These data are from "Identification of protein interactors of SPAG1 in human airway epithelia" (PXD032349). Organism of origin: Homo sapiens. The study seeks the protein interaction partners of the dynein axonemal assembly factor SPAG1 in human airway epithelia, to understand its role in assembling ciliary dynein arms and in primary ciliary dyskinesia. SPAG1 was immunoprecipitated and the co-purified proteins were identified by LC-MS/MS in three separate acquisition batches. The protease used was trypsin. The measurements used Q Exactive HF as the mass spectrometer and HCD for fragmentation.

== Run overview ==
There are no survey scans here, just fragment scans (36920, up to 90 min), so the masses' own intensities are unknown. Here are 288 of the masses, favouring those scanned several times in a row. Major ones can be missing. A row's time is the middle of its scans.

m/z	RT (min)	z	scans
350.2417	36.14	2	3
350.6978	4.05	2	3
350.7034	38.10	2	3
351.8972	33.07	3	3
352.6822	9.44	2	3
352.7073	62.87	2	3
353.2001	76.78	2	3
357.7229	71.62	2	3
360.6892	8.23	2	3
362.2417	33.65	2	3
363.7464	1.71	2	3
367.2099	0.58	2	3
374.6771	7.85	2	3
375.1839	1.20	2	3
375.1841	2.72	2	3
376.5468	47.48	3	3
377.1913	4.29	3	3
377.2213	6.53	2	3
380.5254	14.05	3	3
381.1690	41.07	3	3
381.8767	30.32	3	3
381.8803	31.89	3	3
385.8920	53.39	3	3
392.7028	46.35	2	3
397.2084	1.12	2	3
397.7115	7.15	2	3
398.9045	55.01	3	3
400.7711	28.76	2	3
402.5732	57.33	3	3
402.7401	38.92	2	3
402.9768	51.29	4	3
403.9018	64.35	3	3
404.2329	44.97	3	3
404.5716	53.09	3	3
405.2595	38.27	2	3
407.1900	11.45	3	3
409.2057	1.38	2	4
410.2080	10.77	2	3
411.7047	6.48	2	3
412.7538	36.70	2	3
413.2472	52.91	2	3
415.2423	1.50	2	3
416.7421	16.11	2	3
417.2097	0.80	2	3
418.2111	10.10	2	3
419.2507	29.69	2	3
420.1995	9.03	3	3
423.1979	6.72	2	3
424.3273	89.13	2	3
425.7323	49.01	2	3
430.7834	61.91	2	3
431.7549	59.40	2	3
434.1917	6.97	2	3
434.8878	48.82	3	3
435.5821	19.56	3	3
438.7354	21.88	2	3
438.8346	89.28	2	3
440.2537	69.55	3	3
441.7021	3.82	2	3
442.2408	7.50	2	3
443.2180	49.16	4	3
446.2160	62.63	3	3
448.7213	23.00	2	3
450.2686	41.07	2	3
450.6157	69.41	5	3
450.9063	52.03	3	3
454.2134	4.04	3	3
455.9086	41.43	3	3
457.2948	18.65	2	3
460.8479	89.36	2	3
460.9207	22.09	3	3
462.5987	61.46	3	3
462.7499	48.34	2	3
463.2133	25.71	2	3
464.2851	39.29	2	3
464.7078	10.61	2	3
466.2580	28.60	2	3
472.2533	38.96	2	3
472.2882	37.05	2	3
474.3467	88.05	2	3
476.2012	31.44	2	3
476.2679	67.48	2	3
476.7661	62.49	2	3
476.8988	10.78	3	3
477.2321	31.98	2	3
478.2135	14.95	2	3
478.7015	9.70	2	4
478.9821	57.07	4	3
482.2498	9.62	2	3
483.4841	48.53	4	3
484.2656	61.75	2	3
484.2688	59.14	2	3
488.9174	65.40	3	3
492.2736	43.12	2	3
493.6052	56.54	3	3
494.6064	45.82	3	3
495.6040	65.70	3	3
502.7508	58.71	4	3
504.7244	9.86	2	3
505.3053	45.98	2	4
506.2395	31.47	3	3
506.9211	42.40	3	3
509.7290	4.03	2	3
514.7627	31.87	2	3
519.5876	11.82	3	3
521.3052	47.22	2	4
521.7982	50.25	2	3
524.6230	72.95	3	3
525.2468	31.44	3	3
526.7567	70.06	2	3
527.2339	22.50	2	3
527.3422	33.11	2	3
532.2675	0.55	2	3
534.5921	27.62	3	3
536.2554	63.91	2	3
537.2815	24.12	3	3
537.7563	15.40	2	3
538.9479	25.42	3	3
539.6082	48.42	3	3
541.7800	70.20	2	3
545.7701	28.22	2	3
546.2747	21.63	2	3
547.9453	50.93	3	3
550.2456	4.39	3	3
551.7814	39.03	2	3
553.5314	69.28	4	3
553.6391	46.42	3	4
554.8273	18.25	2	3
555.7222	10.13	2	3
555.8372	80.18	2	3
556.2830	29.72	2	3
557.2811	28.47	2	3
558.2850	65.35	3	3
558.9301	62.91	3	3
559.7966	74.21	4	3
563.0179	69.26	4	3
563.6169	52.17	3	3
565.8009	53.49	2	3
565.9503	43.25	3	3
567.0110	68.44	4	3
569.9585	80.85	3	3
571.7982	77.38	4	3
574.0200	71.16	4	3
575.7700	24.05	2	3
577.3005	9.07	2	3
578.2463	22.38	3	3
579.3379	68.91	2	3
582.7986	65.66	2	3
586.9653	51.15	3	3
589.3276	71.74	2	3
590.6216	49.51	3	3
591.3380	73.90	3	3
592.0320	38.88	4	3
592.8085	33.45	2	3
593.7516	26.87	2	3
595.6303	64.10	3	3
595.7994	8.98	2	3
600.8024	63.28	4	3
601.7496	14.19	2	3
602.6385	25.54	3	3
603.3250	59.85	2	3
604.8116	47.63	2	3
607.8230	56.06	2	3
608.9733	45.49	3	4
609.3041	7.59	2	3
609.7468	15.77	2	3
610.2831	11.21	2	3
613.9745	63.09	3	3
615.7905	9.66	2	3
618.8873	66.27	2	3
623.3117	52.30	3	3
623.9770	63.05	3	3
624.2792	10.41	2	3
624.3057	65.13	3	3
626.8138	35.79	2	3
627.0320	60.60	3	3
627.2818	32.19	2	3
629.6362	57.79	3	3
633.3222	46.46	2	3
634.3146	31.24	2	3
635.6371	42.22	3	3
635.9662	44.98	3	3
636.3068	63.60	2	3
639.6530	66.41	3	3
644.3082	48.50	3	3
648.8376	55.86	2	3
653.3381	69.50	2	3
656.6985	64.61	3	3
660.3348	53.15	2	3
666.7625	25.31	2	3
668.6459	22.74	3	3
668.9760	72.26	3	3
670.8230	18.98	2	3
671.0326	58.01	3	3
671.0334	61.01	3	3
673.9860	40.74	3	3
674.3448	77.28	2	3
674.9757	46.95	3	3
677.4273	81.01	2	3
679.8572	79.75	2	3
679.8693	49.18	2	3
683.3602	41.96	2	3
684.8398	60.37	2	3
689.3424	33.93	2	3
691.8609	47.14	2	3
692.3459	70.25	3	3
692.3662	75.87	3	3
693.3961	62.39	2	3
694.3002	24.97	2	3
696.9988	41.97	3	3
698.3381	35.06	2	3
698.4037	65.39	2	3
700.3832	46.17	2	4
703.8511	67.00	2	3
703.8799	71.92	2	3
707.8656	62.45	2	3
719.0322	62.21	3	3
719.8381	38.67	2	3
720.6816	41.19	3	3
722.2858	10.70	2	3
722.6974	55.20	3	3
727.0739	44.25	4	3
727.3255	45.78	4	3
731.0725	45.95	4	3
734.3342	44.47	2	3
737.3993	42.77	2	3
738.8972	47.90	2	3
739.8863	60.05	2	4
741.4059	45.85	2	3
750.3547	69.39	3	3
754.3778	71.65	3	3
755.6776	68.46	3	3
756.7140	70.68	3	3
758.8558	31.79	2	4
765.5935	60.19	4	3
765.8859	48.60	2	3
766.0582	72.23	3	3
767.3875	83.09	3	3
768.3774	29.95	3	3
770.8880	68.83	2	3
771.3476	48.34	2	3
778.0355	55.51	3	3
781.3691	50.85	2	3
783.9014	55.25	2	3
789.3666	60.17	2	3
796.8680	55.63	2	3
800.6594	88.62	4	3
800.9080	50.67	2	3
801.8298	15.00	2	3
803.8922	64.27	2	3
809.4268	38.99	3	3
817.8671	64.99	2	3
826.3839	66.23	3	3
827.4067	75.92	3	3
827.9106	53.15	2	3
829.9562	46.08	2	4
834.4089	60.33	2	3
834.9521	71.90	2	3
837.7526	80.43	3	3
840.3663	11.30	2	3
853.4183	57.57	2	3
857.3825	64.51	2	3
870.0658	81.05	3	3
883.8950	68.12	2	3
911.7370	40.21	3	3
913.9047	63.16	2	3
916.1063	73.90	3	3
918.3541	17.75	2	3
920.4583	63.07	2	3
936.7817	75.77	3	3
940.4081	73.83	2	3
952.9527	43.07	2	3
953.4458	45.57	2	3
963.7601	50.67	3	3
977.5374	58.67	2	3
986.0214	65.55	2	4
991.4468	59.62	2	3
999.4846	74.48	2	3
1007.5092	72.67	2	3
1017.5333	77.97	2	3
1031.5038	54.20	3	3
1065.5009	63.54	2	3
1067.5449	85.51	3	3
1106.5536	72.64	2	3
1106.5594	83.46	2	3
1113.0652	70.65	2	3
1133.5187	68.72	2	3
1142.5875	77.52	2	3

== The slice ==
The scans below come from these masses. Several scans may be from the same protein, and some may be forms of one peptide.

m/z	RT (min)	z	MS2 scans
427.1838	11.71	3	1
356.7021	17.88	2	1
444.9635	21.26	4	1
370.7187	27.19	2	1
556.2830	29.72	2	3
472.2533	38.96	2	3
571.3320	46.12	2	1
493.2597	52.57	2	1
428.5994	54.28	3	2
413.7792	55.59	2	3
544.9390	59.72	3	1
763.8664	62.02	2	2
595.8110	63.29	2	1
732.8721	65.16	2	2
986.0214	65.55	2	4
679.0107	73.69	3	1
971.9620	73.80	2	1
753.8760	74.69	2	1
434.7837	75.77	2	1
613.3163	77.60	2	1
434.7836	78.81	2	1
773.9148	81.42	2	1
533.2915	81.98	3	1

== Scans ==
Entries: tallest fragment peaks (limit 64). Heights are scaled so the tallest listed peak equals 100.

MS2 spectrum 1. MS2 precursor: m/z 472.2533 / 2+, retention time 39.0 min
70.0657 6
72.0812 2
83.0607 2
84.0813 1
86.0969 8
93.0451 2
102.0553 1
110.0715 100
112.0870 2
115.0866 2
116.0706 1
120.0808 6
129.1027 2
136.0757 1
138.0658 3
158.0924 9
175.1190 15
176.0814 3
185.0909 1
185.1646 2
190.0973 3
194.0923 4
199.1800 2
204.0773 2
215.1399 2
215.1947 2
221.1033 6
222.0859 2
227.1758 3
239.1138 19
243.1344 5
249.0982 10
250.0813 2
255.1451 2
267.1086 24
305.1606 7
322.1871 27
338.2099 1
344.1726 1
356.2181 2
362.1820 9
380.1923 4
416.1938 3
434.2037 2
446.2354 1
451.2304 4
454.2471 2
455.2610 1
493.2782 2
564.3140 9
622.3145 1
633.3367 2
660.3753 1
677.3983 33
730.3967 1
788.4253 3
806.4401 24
Peptide: HELIEFR, probability 99%
Peak assignments: 86.0969: immonium L/I, 102.0553: immonium E, 110.0715: immonium H, 112.0870: immonium R-NH3, 120.0808: immonium F, 158.0924: y1-NH3, 175.1190: y1, 199.1800: internal-LI-CO, 215.1399: internal-EL-CO, 227.1758: internal-LI, 239.1138: a2, 243.1344: internal-EL, 249.0982: b2-H2O, 267.1086: b2, 305.1606: y2-NH3, 322.1871: y2, 338.2099: internal-ELI-H2O, 356.2181: internal-ELI, 362.1820: b3-H2O, 380.1923: b3, 434.2037: y3-NH3, 451.2304: y3, 493.2782: b4, 564.3140: y4, 622.3145: b5, 660.3753: y5-NH3, 677.3983: y5, 788.4253: y6-H2O, 806.4401: y6

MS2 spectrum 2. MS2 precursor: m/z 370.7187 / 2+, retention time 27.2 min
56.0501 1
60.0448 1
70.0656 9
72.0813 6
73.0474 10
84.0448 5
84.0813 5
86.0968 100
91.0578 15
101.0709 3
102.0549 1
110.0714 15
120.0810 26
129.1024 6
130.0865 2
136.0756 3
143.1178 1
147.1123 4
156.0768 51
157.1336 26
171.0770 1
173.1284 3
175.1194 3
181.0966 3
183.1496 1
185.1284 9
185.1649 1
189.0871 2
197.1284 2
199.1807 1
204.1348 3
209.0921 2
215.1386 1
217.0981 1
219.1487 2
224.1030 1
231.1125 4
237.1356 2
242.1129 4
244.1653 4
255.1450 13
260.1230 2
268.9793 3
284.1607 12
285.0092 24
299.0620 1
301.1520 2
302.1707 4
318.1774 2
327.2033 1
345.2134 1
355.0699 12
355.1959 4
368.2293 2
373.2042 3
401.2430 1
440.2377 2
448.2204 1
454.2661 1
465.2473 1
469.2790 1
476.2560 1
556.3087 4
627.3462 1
Peptide: LASTLVH, probability 98%
Peak assignments: 60.0448: immonium S, 72.0813: immonium V, 86.0968: immonium L/I, 110.0714: immonium H, 156.0768: y1, 157.1336: a2, 171.0770: internal-ST-H2O, 185.1284: b2, 189.0871: internal-ST, 197.1284: internal-TL-H2O, 215.1386: internal-TL, 237.1356: y2-H2O, 242.1129: internal-AST-H2O, 244.1653: a3, 255.1450: y2, 260.1230: internal-AST, 284.1607: internal-STL-H2O, 302.1707: internal-STL, 345.2134: a4, 355.1959: b4-H2O, 368.2293: y3, 373.2042: b4, 469.2790: y4, 556.3087: y5, 627.3462: y6

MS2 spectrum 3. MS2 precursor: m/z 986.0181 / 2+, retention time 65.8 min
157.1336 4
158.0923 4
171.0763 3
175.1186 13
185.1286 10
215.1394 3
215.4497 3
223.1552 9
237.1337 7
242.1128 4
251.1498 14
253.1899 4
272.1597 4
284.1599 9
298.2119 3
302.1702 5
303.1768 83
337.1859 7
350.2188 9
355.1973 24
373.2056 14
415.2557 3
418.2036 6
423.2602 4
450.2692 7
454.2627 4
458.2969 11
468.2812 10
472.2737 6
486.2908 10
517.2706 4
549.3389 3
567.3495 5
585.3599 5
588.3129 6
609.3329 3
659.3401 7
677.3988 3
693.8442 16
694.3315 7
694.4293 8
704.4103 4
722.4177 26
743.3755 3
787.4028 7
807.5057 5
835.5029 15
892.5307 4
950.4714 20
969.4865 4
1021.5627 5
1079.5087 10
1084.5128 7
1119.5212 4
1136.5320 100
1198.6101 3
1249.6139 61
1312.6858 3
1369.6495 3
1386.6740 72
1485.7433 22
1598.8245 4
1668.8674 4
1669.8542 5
Against scan 2, the neutral mass is about 1230.60 Da heavier. Recurring here: that scan's b2 and b4. Moved by the same mass: scan 2's y1 to 1386.6740 (y13 here), y2 to 1485.7433 (y14 here), y3 to 1598.8245 (y15 here).
Peptide: LASTLVHLGEYQAAVDGAR, probability 99%
Peak assignments: 157.1336: a2, 158.0923: y1-NH3, 175.1186: y1, 185.1286: b2, 215.1394: internal-TL, 223.1552: internal-HL-CO, 237.1337: internal-VH, 251.1498: internal-HL, 272.1597: b3, 284.1599: internal-STL-H2O, 302.1702: internal-STL, 303.1768: y3, 350.2188: internal-LVH, 355.1973: b4-H2O, 373.2056: b4, 418.2036: y4, 458.2969: a5, 468.2812: b5-H2O, 486.2908: b5, 517.2706: y5, 567.3495: b6-H2O, 585.3599: b6, 588.3129: y6, 659.3401: y7, 693.8442: y13++, 704.4103: b7-H2O, 722.4177: b7, 743.3755: y14++, 787.4028: y8, 807.5057: a8, 835.5029: b8, 892.5307: b9, 950.4714: y9, 1021.5627: b10, 1079.5087: y10, 1136.5320: y11, 1249.6139: y12, 1312.6858: b12, 1369.6495: y13-NH3, 1386.6740: y13, 1485.7433: y14, 1598.8245: y15, 1668.8674: b16

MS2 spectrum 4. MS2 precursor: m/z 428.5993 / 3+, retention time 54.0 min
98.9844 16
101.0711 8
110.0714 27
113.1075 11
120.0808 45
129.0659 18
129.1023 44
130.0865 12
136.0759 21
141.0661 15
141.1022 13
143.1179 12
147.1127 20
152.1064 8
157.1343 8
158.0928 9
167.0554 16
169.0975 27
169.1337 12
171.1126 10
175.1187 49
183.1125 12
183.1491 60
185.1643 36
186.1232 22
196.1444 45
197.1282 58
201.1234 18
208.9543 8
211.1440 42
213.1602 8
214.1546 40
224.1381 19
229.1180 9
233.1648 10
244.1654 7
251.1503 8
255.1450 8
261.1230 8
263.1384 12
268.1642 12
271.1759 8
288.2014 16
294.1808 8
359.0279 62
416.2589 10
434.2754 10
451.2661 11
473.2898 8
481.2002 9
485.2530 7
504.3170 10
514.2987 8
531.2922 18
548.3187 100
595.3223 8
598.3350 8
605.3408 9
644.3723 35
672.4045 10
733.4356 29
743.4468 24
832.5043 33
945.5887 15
Peptide: QLPLVK(cam)PYLR, probability 75%
Peak assignments: 101.0711: a1, 136.0759: immonium Y, 158.0928: y1-NH3, 175.1187: y1, 214.1546: a2, 224.1381: b2-H2O, 271.1759: y2-NH3, 288.2014: y2, 434.2754: b4-H2O, 451.2661: y3, 531.2922: y4-NH3, 548.3187: y4, 733.4356: y5, 832.5043: y6, 945.5887: y7

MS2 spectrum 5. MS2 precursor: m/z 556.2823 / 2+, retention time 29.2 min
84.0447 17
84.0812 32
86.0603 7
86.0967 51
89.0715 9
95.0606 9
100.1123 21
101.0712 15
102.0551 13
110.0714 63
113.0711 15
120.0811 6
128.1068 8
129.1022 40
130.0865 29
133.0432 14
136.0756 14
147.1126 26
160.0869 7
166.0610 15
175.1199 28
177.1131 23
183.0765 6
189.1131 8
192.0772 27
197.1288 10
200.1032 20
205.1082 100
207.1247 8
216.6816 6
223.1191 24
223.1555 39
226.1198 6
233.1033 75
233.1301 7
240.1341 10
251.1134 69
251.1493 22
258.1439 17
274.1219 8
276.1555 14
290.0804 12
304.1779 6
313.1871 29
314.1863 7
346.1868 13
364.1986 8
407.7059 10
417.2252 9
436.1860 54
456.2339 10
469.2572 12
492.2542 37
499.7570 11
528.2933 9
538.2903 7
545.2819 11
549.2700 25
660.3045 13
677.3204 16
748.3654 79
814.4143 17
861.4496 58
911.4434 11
Peptide: (ac)-AHIAQLC(cam)EK, probability 85%
Peak assignments: 84.0447: immonium E-H2O, 84.0812: immonium K-NH3, 86.0603: a1, 86.0967: immonium L/I, 101.0712: immonium Q, 102.0551: immonium E, 110.0714: immonium H, 129.1022: y1-H2O, 130.0865: y1-NH3, 133.0432: immonium C(cam), 147.1126: y1, 200.1032: internal-AQ, 223.1191: a2, 223.1555: internal-HI-CO, 233.1033: b2-H2O, 251.1134: b2, 251.1493: internal-HI, 258.1439: y2-H2O, 274.1219: internal-LC(cam), 276.1555: y2, 290.0804: internal-C(cam)E, 313.1871: internal-IAQ, 346.1868: b3-H2O, 364.1986: b3, 417.2252: b4-H2O, 436.1860: y3, 499.7570: y8++, 545.2819: b5-H2O, 549.2700: y4, 660.3045: y5-NH3, 748.3654: y6, 861.4496: y7

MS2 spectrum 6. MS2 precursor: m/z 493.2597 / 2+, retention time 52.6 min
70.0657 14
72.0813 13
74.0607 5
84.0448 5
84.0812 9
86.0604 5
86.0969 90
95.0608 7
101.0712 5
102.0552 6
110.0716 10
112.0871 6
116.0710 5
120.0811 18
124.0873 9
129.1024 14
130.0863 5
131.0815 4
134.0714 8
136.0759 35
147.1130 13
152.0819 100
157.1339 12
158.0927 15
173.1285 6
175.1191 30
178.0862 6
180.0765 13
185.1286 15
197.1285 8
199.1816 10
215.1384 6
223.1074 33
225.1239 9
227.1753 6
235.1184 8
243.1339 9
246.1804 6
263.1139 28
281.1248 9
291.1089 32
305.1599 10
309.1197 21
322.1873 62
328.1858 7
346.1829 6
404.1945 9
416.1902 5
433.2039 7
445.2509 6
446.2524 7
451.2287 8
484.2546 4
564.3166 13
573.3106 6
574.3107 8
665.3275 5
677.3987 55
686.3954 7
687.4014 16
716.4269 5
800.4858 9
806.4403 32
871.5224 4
Against scan 1, the neutral mass is about 42.01 Da heavier. Recurring here: scan 1's y1, y2, y3, y4, y5 and y6. Moved by the same mass: that scan's b2 to 309.1197.
Peptide: (ac)-HELIEFR, probability 90%
Peak assignments: 84.0448: immonium E-H2O, 86.0969: immonium L/I, 102.0552: immonium E, 110.0716: immonium H, 112.0871: immonium R-NH3, 120.0811: immonium F, 152.0819: a1, 158.0927: y1-NH3, 175.1191: y1, 180.0765: b1, 199.1816: internal-LI-CO, 215.1384: internal-EL-CO, 225.1239: internal-EL-H2O, 227.1753: internal-LI, 243.1339: internal-EL, 281.1248: a2, 291.1089: b2-H2O, 305.1599: y2-NH3, 309.1197: b2, 322.1873: y2, 404.1945: b3-H2O, 451.2287: y3, 484.2546: prec-H2O++, 564.3166: y4, 677.3987: y5, 806.4403: y6

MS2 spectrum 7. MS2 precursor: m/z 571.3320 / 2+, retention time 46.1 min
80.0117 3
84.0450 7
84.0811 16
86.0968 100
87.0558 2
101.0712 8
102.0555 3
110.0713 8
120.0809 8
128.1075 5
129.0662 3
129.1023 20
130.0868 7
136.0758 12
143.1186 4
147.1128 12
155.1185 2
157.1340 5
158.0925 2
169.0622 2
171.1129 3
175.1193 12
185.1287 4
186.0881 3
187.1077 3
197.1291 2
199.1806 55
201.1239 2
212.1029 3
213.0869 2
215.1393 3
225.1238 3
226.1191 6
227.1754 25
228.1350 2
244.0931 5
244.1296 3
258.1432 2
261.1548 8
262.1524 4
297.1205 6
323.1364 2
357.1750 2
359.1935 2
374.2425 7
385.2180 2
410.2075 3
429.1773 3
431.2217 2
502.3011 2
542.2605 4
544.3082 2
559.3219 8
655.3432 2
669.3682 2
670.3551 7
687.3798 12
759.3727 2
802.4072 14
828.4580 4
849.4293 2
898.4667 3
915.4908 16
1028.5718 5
Peptide: ILLDQGQLNK, probability 99%
Peak assignments: 84.0450: immonium Q-NH3, 84.0811: immonium K-NH3, 86.0968: immonium L/I, 87.0558: immonium N, 101.0712: immonium Q, 129.1023: y1-H2O, 130.0868: y1-NH3, 147.1128: y1, 158.0925: internal-QG-CO, 186.0881: internal-QG, 199.1806: a2, 227.1754: b2, 228.1350: internal-LN, 244.0931: internal-DQ, 244.1296: y2-NH3, 261.1548: y2, 357.1750: internal-LDQ, 374.2425: y3, 502.3011: y4, 559.3219: y5, 670.3551: y6-NH3, 687.3798: y6, 802.4072: y7, 898.4667: y8-NH3, 915.4908: y8, 1028.5718: y9

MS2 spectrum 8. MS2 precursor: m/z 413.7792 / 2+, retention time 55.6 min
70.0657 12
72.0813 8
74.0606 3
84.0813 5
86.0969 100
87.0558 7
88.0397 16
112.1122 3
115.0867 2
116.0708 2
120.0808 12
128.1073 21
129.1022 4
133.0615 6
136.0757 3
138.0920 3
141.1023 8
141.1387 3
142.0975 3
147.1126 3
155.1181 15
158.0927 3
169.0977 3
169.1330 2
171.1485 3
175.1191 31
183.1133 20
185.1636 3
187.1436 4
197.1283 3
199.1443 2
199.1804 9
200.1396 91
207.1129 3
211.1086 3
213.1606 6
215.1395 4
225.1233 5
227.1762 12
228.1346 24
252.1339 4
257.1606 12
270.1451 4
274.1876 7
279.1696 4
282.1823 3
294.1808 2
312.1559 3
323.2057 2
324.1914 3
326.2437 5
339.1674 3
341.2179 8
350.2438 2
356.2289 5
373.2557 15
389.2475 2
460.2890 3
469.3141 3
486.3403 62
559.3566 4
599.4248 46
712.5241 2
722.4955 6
Peptide: NLILVVR, probability 99%
Peak assignments: 72.0813: immonium V, 86.0969: immonium L/I, 87.0558: a1, 158.0927: y1-NH3, 171.1485: internal-VV-CO, 175.1191: y1, 185.1636: internal-LV-CO, 199.1443: internal-VV, 199.1804: internal-LI-CO, 200.1396: a2, 211.1086: b2-NH3, 213.1606: internal-LV, 227.1762: internal-LI, 228.1346: b2, 257.1606: y2-NH3, 274.1876: y2, 323.2057: b3-H2O, 324.1914: b3-NH3, 326.2437: internal-ILV, 341.2179: b3, 356.2289: y3-NH3, 373.2557: y3, 469.3141: y4-NH3, 486.3403: y4, 599.4248: y5

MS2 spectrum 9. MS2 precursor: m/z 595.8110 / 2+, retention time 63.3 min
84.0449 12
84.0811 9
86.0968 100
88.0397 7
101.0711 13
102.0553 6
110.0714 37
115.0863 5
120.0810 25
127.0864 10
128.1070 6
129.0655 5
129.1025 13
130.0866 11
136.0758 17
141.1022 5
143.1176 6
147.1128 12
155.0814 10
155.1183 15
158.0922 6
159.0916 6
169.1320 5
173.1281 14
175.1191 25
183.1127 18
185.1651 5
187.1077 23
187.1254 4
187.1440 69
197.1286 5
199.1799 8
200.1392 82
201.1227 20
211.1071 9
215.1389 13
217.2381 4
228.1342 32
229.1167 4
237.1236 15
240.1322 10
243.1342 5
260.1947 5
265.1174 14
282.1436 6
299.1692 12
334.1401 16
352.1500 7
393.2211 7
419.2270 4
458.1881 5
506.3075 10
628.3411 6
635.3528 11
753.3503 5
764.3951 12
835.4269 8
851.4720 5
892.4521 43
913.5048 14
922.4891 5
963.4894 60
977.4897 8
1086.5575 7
Peptide: NLAGAEELFAR, probability 99%
Peak assignments: 84.0449: immonium E-H2O, 86.0968: immonium L/I, 101.0711: internal-AG-CO, 102.0553: immonium E, 120.0810: immonium F, 129.0655: internal-AG, 158.0922: y1-NH3, 175.1191: y1, 200.1392: a2, 211.1071: b2-NH3, 215.1389: internal-EL-CO, 228.1342: b2, 243.1342: internal-EL, 282.1436: b3-NH3, 299.1692: b3, 393.2211: y3, 506.3075: y4, 635.3528: y5, 764.3951: y6, 835.4269: y7, 892.4521: y8, 963.4894: y9

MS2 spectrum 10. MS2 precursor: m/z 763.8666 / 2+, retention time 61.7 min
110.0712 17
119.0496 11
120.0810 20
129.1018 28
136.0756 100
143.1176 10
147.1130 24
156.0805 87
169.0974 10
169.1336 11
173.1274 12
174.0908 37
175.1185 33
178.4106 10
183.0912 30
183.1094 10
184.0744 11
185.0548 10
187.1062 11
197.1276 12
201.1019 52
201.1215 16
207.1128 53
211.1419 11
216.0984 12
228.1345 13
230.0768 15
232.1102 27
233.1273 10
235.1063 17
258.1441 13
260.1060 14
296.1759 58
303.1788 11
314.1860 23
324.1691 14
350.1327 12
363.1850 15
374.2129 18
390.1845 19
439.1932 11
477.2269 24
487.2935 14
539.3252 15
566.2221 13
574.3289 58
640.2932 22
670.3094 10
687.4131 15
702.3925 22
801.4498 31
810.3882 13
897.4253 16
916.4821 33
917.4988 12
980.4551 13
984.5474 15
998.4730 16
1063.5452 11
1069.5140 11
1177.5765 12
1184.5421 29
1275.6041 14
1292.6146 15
Peptide: AYDNFDNISLAQR, probability 99%
Peak assignments: 120.0810: immonium F, 136.0756: immonium Y, 175.1185: y1, 207.1128: a2, 235.1063: b2, 303.1788: y2, 350.1327: b3, 374.2129: y3, 487.2935: y4, 574.3289: y5, 687.4131: y6, 801.4498: y7, 916.4821: y8, 1063.5452: y9, 1177.5765: y10, 1275.6041: y11-NH3, 1292.6146: y11

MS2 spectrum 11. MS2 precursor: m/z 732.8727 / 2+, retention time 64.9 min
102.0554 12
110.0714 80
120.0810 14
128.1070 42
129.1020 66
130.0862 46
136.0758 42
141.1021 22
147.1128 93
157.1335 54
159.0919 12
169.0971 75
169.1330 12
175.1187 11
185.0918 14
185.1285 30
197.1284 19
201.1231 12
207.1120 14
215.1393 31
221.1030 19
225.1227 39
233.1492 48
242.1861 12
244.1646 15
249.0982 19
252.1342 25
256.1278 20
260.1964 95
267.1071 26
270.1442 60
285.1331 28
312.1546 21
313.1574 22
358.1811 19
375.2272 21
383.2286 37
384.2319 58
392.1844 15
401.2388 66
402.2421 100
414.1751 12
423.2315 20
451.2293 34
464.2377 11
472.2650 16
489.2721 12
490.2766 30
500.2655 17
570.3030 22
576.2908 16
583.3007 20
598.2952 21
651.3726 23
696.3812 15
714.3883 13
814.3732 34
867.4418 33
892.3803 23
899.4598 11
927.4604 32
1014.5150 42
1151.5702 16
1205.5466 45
Peptide: ALEHFTDLYDIK, probability 99%
Peak assignments: 102.0554: immonium E, 110.0714: immonium H, 120.0810: immonium F, 129.1020: y1-H2O, 130.0862: y1-NH3, 136.0758: immonium Y, 147.1128: y1, 157.1335: a2, 185.1285: b2, 242.1861: y2-H2O, 260.1964: y2, 375.2272: y3, 392.1844: internal-DLY, 414.1751: internal-EHF, 451.2293: b4, 464.2377: b8++, 570.3030: a5, 576.2908: y9++, 598.2952: b5, 651.3726: y5, 814.3732: b7, 867.4418: y7, 899.4598: a8, 927.4604: b8, 1014.5150: y8, 1151.5702: y9, 1205.5466: b10

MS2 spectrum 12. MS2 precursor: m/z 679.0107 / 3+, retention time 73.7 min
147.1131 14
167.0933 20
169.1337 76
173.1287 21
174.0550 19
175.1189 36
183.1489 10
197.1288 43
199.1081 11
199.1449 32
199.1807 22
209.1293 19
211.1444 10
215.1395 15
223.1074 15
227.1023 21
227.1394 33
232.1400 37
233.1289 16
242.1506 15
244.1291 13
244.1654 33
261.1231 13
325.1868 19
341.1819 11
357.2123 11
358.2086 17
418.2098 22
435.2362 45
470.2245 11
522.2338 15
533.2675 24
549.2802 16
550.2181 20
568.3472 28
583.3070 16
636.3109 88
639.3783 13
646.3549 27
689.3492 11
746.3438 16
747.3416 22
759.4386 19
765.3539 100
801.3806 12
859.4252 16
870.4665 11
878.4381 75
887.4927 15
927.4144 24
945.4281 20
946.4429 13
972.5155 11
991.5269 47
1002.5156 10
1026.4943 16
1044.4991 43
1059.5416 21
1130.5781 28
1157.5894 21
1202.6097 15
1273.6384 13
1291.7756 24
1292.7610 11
Peptide: KDPELW(diox)GSVLLESNPYR, probability 90%
Peak assignments: 175.1189: y1, 227.1023: b2-NH3, 233.1289: internal-PY-CO, 244.1291: b2, 261.1231: internal-PY, 341.1819: b3, 357.2123: internal-GSVL, 418.2098: y3-NH3, 435.2362: y3, 470.2245: b4, 549.2802: y4, 583.3070: b5, 636.3109: y5, 747.3416: y6-H2O, 765.3539: y6, 801.3806: b6, 878.4381: y7, 927.4144: b8-H2O, 945.4281: b8, 991.5269: y8, 1026.4943: b9-H2O, 1044.4991: b9, 1157.5894: b10

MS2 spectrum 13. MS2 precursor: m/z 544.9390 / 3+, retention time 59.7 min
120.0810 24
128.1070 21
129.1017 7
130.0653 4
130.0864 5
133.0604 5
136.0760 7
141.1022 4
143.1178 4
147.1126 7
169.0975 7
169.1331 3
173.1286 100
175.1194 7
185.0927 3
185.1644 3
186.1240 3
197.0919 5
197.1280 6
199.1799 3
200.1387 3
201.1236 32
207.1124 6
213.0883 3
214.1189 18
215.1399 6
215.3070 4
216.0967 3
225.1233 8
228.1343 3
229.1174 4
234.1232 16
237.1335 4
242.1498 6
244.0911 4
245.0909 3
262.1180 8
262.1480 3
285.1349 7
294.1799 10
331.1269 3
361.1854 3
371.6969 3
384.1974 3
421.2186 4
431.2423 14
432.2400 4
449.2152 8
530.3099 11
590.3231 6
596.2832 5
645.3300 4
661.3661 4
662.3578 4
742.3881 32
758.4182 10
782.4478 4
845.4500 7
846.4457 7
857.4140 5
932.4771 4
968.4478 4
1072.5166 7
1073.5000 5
Peptide: SIVNFSQDPDVHFK, probability 99%
Peak assignments: 120.0810: immonium F, 129.1017: y1-H2O, 130.0864: y1-NH3, 147.1126: y1, 173.1286: a2, 185.0927: internal-DP-CO, 186.1240: internal-VN-CO, 201.1236: b2, 213.0883: internal-DP, 214.1189: internal-VN, 216.0967: internal-SQ, 234.1232: internal-NF-CO, 237.1335: internal-VH, 244.0911: internal-QD, 262.1180: internal-NF, 285.1349: internal-HF, 294.1799: y2, 331.1269: internal-SQD, 361.1854: internal-VNF, 371.6969: y6++, 431.2423: y3, 449.2152: internal-PDVH, 530.3099: y4, 596.2832: internal-PDVHF, 645.3300: y5, 742.3881: y6, 857.4140: y7, 968.4478: y8-NH3, 1072.5166: y9

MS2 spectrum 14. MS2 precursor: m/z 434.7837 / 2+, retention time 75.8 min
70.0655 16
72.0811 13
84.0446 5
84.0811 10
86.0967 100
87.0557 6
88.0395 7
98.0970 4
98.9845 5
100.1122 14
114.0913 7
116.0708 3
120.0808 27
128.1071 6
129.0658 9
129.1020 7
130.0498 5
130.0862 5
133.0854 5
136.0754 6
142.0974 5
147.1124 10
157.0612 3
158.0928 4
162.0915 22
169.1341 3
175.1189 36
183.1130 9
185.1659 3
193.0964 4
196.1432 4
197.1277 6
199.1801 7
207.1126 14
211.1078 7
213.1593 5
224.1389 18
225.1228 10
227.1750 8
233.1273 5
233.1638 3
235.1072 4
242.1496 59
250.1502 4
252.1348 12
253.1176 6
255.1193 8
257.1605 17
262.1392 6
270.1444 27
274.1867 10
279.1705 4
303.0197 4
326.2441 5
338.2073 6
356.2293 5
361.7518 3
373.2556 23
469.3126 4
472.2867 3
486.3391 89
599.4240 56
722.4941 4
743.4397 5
Against scan 8, the neutral mass is about 42.01 Da heavier. The peaks in common include that scan's y1, y2, y3, y4 and y5. Moved by the same mass: scan 8's b2 to 270.1444.
Peptide: (ac)-NLILVVR, probability 85%
Peak assignments: 72.0811: immonium V, 86.0967: immonium L/I, 87.0557: immonium N, 129.0658: a1, 157.0612: b1, 158.0928: y1-NH3, 175.1189: y1, 185.1659: internal-LV-CO, 199.1801: internal-LI-CO, 213.1593: internal-LV, 227.1750: internal-LI, 242.1496: a2, 252.1348: b2-H2O, 253.1176: b2-NH3, 257.1605: y2-NH3, 270.1444: b2, 274.1867: y2, 326.2441: internal-ILV, 356.2293: y3-NH3, 373.2556: y3, 469.3126: y4-NH3, 486.3391: y4, 599.4240: y5

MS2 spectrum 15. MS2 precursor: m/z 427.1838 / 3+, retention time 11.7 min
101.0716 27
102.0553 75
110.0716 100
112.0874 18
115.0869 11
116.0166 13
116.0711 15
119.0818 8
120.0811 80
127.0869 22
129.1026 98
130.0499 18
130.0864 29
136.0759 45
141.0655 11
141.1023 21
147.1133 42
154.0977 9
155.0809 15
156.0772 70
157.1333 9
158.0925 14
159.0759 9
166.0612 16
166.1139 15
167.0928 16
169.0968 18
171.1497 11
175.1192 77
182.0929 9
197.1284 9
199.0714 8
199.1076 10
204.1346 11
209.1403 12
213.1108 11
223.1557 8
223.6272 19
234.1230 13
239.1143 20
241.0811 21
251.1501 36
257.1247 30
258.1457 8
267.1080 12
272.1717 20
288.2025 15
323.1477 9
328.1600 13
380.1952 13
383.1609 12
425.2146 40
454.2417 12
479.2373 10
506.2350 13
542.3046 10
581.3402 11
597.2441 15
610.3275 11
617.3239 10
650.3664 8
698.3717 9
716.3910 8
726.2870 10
Peptide: IHEGC(cam)EEPATH, probability 99%
Peak assignments: 102.0553: immonium E, 110.0716: immonium H, 156.0772: y1, 213.1108: y4++, 223.1557: a2, 239.1143: y2-H2O, 251.1501: b2, 257.1247: y2, 328.1600: y3, 380.1952: b3, 425.2146: y4, 597.2441: b5, 726.2870: b6

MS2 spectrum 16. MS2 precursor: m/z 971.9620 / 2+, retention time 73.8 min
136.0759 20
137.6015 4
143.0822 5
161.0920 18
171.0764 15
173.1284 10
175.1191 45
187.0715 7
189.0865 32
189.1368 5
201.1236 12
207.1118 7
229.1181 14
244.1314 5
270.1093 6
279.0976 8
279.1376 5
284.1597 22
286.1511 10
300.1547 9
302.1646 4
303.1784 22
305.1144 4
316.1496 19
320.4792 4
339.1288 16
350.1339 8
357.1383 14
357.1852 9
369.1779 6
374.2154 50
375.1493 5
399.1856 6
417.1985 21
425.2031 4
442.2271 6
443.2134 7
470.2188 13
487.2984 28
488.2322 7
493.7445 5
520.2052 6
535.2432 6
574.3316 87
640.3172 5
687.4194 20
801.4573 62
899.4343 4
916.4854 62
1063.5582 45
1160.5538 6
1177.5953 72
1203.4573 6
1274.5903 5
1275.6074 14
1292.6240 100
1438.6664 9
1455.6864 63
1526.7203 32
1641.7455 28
Relative to scan 10, this peptide measures about 416.19 Da heavier. Recurring here: scan 10's y4, y5, y6, y7, y8, y9, y10 and y11.
Peptide: TSIDAYDNFDNISLAQR, probability 99%
Peak assignments: 136.0759: immonium Y, 161.0920: a2, 171.0764: b2-H2O, 173.1284: internal-SI-CO, 175.1191: y1, 187.0715: internal-DA, 189.0865: b2, 201.1236: internal-SI, 229.1181: internal-ID, 279.0976: internal-YD, 284.1597: b3-H2O, 286.1511: y2-NH3, 300.1547: internal-IDA, 303.1784: y2, 316.1496: internal-SID, 350.1339: internal-DAY, 357.1852: y3-NH3, 374.2154: y3, 399.1856: b4-H2O, 417.1985: b4, 487.2984: y4, 488.2322: b5, 574.3316: y5, 687.4194: y6, 801.4573: y7, 916.4854: y8, 1063.5582: y9, 1177.5953: y10, 1275.6074: y11-NH3, 1292.6240: y11, 1438.6664: y12-NH3, 1455.6864: y12, 1526.7203: y13, 1641.7455: y14

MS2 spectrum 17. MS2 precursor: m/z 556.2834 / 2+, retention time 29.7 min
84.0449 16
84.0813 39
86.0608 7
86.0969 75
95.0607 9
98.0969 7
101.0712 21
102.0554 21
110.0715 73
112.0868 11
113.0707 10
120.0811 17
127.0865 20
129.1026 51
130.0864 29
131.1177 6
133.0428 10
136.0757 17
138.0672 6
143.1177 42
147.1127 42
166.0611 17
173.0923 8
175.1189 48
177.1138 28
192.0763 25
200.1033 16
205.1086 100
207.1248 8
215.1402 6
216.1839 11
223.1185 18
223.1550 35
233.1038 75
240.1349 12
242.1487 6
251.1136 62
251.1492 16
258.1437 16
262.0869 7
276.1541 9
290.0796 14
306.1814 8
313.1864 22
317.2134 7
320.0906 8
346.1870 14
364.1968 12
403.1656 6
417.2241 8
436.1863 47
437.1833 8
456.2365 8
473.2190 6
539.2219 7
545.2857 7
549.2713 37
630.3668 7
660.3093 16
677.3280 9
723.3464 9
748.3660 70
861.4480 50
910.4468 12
Same precursor as scan 5. Recurring here: that scan's b2, b3, y1, y2, y3, y4, y6 and y7.
Peptide: (ac)-AHIAQLC(cam)EK, probability 85%
Peak assignments: 84.0449: immonium E-H2O, 84.0813: immonium K-NH3, 86.0608: a1, 86.0969: immonium L/I, 101.0712: immonium Q, 102.0554: immonium E, 110.0715: immonium H, 129.1026: y1-H2O, 130.0864: y1-NH3, 133.0428: immonium C(cam), 147.1127: y1, 200.1033: internal-AQ, 223.1185: a2, 223.1550: internal-HI-CO, 233.1038: b2-H2O, 242.1487: internal-QL, 251.1136: b2, 251.1492: internal-HI, 258.1437: y2-H2O, 262.0869: internal-C(cam)E-CO, 276.1541: y2, 290.0796: internal-C(cam)E, 313.1864: internal-IAQ, 346.1870: b3-H2O, 364.1968: b3, 403.1656: internal-LC(cam)E, 417.2241: b4-H2O, 436.1863: y3, 473.2190: internal-AQLC(cam), 545.2857: b5-H2O, 549.2713: y4, 677.3280: y5, 748.3660: y6, 861.4480: y7

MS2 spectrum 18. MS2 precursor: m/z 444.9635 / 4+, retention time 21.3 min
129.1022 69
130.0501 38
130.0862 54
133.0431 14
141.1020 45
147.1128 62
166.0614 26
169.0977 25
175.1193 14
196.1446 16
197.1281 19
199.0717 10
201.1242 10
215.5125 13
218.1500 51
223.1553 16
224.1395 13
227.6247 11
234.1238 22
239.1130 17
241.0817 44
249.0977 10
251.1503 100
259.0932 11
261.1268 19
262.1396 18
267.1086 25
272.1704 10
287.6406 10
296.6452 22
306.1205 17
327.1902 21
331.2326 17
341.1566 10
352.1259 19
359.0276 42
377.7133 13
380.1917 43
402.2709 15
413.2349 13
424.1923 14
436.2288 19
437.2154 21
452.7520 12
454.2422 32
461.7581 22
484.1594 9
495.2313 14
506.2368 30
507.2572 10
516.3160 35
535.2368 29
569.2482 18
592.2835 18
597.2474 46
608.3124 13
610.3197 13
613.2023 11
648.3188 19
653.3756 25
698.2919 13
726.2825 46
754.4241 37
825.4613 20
Compared with scan 15, the neutral mass is about 497.30 Da heavier. Recurring here: scan 15's b2, b3, b5 and b6. Shifted by that mass, divided by the ion's charge: that scan's y1 to 653.3756 (y6 here), y2 to 754.4241 (y7 here), y3 to 825.4613 (y8 here), y4++ to 461.7581 (y9++ here).
Peptide: IHEGC(cam)EEPATHNALAK, probability 99%
Peak assignments: 129.1022: y1-H2O, 130.0862: y1-NH3, 133.0431: immonium C(cam), 141.1020: internal-PA-CO, 147.1128: y1, 169.0977: internal-PA, 201.1242: y2-NH3, 218.1500: y2, 223.1553: a2, 239.1130: internal-TH, 241.0817: internal-EE-H2O, 249.0977: internal-HE-H2O, 251.1503: b2, 259.0932: internal-EE, 267.1086: internal-HE, 327.1902: y6++, 331.2326: y3, 377.7133: y7++, 380.1917: b3, 402.2709: y4, 413.2349: y8++, 424.1923: internal-ATHN, 436.2288: internal-HNAL, 437.2154: b4, 452.7520: y9-H2O++, 461.7581: y9++, 484.1594: internal-HEGC(cam), 516.3160: y5, 569.2482: a5, 592.2835: internal-PATHNA, 597.2474: b5, 653.3756: y6, 698.2919: a6, 726.2825: b6, 754.4241: y7, 825.4613: y8

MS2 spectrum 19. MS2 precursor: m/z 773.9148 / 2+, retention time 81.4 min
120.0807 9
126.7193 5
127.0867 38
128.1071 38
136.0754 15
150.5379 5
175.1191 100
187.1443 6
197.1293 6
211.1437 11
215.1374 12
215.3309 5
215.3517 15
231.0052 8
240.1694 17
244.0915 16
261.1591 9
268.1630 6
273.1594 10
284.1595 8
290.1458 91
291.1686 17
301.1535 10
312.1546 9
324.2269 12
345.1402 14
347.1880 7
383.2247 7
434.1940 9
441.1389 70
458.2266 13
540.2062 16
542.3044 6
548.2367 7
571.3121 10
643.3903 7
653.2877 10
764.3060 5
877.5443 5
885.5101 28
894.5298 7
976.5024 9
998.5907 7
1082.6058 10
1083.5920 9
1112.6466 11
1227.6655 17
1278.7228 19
Peptide: LTDQLPLIIVC(triox)DR, probability 90%
Peak assignments: 175.1191: y1, 187.1443: a2, 197.1293: b2-H2O, 211.1437: internal-LP, 215.1374: b2, 244.0915: internal-DQ, 290.1458: y2, 312.1546: b3-H2O, 324.2269: internal-LPL, 345.1402: internal-TDQ, 441.1389: y3, 458.2266: b4, 540.2062: y4, 571.3121: b5, 653.2877: y5, 894.5298: b8, 976.5024: y8

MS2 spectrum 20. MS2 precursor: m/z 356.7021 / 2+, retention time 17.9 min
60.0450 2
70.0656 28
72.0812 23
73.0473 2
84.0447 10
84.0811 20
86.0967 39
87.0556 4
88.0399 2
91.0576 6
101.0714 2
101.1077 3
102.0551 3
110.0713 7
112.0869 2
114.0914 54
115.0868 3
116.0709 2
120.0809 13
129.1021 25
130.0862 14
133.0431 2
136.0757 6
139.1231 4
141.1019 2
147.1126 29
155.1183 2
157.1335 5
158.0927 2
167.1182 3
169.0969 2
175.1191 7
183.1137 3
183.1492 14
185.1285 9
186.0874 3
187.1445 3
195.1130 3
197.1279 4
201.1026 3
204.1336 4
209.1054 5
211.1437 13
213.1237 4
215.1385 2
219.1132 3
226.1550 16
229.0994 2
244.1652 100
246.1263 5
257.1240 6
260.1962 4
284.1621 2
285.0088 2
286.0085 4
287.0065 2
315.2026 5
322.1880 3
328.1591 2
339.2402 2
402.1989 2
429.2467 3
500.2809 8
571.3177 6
Peptide: (ac)-VAANAPK, probability 90%
Peak assignments: 70.0656: immonium P, 72.0812: immonium V, 84.0811: immonium K-NH3, 87.0556: immonium N, 101.1077: immonium K, 114.0914: a1, 129.1021: y1-H2O, 130.0862: y1-NH3, 141.1019: internal-AP-CO, 147.1126: y1, 158.0927: internal-AN-CO, 169.0969: internal-AP, 185.1285: a2, 186.0874: internal-AN, 195.1130: b2-H2O, 213.1237: b2, 226.1550: y2-H2O, 244.1652: y2, 257.1240: internal-AAN, 284.1621: b3, 315.2026: y3, 328.1591: internal-AANA, 429.2467: y4, 500.2809: y5, 571.3177: y6

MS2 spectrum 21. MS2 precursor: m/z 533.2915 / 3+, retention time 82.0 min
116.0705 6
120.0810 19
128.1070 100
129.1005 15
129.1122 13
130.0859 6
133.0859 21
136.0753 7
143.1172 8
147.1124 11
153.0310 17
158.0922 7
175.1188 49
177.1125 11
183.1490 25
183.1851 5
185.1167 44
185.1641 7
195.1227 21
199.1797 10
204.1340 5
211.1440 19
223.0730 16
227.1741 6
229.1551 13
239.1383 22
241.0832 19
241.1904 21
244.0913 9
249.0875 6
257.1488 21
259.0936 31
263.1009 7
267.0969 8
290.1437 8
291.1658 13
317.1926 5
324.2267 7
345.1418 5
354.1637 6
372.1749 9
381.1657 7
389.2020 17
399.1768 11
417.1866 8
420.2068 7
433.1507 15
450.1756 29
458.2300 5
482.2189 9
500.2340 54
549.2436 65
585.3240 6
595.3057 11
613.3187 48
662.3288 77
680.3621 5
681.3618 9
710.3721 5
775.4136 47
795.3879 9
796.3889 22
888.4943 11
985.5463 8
Peptide: (ac)-LTDQLPLIIVC(cam)DR, probability 85%
Peak assignments: 128.1070: a1, 129.1122: immonium R, 158.0922: y1-NH3, 175.1188: y1, 183.1490: internal-LP-CO, 199.1797: internal-LI-CO, 211.1440: internal-LP, 227.1741: internal-LI, 229.1551: a2, 239.1383: b2-H2O, 244.0913: internal-DQ, 257.1488: b2, 290.1437: y2, 324.2267: internal-LPL, 345.1418: internal-TDQ, 354.1637: b3-H2O, 372.1749: b3, 433.1507: y3-NH3, 450.1756: y3, 482.2189: b4-H2O, 500.2340: b4, 549.2436: y4, 585.3240: a5, 595.3057: b5-H2O, 613.3187: b5, 662.3288: y5, 710.3721: b6, 775.4136: y6, 888.4943: y7, 985.5463: y8

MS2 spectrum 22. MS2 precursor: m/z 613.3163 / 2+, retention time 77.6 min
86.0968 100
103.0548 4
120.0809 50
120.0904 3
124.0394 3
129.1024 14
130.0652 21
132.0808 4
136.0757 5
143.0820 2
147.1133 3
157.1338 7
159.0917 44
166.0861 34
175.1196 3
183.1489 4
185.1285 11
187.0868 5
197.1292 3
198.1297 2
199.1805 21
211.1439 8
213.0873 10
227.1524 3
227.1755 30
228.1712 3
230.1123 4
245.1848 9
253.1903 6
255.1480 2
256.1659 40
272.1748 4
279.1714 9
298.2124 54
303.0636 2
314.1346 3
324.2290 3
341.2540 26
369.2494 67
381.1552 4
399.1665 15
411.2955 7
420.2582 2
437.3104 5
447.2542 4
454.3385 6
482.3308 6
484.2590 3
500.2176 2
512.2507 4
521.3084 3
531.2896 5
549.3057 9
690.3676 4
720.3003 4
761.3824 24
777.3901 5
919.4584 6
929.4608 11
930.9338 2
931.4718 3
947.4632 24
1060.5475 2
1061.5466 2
Peptide: KVGYTPDWIF, probability 99%
Peak assignments: 86.0968: immonium L/I, 120.0809: immonium F, 136.0757: immonium Y, 159.0917: immonium W, 166.0861: y1, 211.1439: b2-NH3, 213.0873: internal-PD, 228.1712: b2, 279.1714: y2, 314.1346: internal-TPD, 399.1665: internal-PDW, 500.2176: internal-TPDW, 512.2507: internal-PDWI, 521.3084: a5, 531.2896: b5-H2O, 549.3057: b5, 761.3824: b7, 929.4608: b8-H2O, 947.4632: b8, 1060.5475: b9, 1061.5466: b9 13C

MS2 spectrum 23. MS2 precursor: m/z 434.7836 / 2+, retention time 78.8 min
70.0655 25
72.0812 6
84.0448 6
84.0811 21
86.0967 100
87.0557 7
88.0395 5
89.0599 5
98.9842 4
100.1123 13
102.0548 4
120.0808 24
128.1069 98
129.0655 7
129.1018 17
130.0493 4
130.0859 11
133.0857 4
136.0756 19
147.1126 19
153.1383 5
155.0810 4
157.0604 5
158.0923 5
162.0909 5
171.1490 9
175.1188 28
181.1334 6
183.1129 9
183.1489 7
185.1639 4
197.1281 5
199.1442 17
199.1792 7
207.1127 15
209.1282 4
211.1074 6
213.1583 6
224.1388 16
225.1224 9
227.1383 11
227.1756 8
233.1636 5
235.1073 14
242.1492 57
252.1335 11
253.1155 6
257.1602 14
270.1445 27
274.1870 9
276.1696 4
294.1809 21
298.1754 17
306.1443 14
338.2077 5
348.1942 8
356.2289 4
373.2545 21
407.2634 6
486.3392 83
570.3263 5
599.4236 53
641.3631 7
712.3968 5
The same precursor as scan 14, but 3 min later. The peaks in common include that scan's b1, b2, y1, y2, y3, y4 and y5.
Peptide: (ac)-NLILVVR, probability 85%
Peak assignments: 72.0812: immonium V, 86.0967: immonium L/I, 87.0557: immonium N, 129.0655: a1, 157.0604: b1, 158.0923: y1-NH3, 171.1490: internal-VV-CO, 175.1188: y1, 185.1639: internal-LV-CO, 199.1442: internal-VV, 199.1792: internal-LI-CO, 213.1583: internal-LV, 227.1756: internal-LI, 242.1492: a2, 252.1335: b2-H2O, 253.1155: b2-NH3, 257.1602: y2-NH3, 270.1445: b2, 274.1870: y2, 356.2289: y3-NH3, 373.2545: y3, 486.3392: y4, 599.4236: y5

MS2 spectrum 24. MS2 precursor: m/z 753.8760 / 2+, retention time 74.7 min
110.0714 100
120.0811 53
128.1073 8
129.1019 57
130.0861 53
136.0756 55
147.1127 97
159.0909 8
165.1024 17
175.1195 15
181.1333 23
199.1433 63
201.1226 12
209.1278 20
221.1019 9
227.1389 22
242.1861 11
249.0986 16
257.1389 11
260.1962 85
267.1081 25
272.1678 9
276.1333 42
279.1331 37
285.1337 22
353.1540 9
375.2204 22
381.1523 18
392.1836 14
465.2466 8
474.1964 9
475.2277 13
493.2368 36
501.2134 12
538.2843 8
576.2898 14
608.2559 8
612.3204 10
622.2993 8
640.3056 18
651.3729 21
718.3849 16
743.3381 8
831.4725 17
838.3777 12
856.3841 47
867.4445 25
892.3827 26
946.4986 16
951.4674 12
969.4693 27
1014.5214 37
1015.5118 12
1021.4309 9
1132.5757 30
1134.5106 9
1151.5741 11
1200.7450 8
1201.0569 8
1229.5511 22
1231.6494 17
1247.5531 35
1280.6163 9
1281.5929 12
Relative to scan 11, this peptide measures about 42.01 Da heavier. Recurring here: that scan's y1, y2, y3, y5, y7, y8, y9 and y9++. Moved by the same mass: scan 11's b2 to 227.1389, b4 to 493.2368, b5 to 640.3056, b7 to 856.3841, b8 to 969.4693.
Peptide: (ac)-ALEHFTDLYDIK, probability 80%
Peak assignments: 110.0714: immonium H, 120.0811: immonium F, 129.1019: y1-H2O, 130.0861: y1-NH3, 136.0756: immonium Y, 147.1127: y1, 199.1433: a2, 209.1278: b2-H2O, 227.1389: b2, 242.1861: y2-H2O, 249.0986: internal-EH-H2O, 257.1389: internal-HF-CO, 260.1962: y2, 267.1081: internal-EH, 285.1337: internal-HF, 375.2204: y3, 392.1836: internal-DLY, 465.2466: a4, 475.2277: b4-H2O, 493.2368: b4, 538.2843: y4, 576.2898: y9++, 622.2993: b5-H2O, 640.3056: b5, 651.3729: y5, 838.3777: b7-H2O, 856.3841: b7, 867.4445: y7, 951.4674: b8-H2O, 969.4693: b8, 1014.5214: y8, 1151.5741: y9, 1229.5511: b10-H2O, 1247.5531: b10, 1280.6163: y10

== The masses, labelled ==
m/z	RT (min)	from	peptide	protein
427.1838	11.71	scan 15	IHEGC(cam)EEPATH	CLTC
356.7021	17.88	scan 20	(ac)-VAANAPK	CLTC
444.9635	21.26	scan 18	IHEGC(cam)EEPATHNALAK	CLTC
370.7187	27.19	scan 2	LASTLVH	CLTC (or a close relative)
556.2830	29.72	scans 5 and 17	(ac)-AHIAQLC(cam)EK	CLTC (or a close relative)
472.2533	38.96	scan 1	HELIEFR	CLTC
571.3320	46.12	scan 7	ILLDQGQLNK	CLTC (or a close relative)
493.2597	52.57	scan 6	(ac)-HELIEFR	CLTC
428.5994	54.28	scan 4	QLPLVK(cam)PYLR (uncertain)	CLTC (or a close relative), if the peptide is right
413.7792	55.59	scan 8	NLILVVR	CLTC
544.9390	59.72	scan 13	SIVNFSQDPDVHFK	CLTC
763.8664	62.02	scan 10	AYDNFDNISLAQR	CLTC
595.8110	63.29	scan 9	NLAGAEELFAR	CLTC
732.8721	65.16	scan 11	ALEHFTDLYDIK	CLTC
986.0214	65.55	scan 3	LASTLVHLGEYQAAVDGAR	CLTC
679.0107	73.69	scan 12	KDPELW(diox)GSVLLESNPYR	CLTC
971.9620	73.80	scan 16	TSIDAYDNFDNISLAQR	CLTC
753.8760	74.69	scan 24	(ac)-ALEHFTDLYDIK (uncertain)	CLTC, if the peptide is right
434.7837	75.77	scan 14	(ac)-NLILVVR	CLTC
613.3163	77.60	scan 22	KVGYTPDWIF	CLTC (or a close relative)
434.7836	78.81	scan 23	(ac)-NLILVVR	CLTC
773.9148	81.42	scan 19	LTDQLPLIIVC(triox)DR	CLTC (or a close relative)
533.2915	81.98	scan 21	(ac)-LTDQLPLIIVC(cam)DR	CLTC (or a close relative)

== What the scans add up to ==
- Scans 1, 2, 3, 5, 6, 7, 8, 9, 10, 11, 12, 13, 14, 15, 16, 17, 18, 19, 20, 21, 22 and 23: 17 peptides of Clathrin heavy chain 1 (CLTC, Q00610). These scans cover residues 356-366, 383-389, 420-429, 507-516, 611-619, 626-637, 717-730, 768-780, 831-837, 866-881, 951-967, 1227-1245, 1482-1498 and 1502-1508 of its 1675 residues. 5 of the peptides could also come from a close relative. Scans 4 and 24 may belong here too.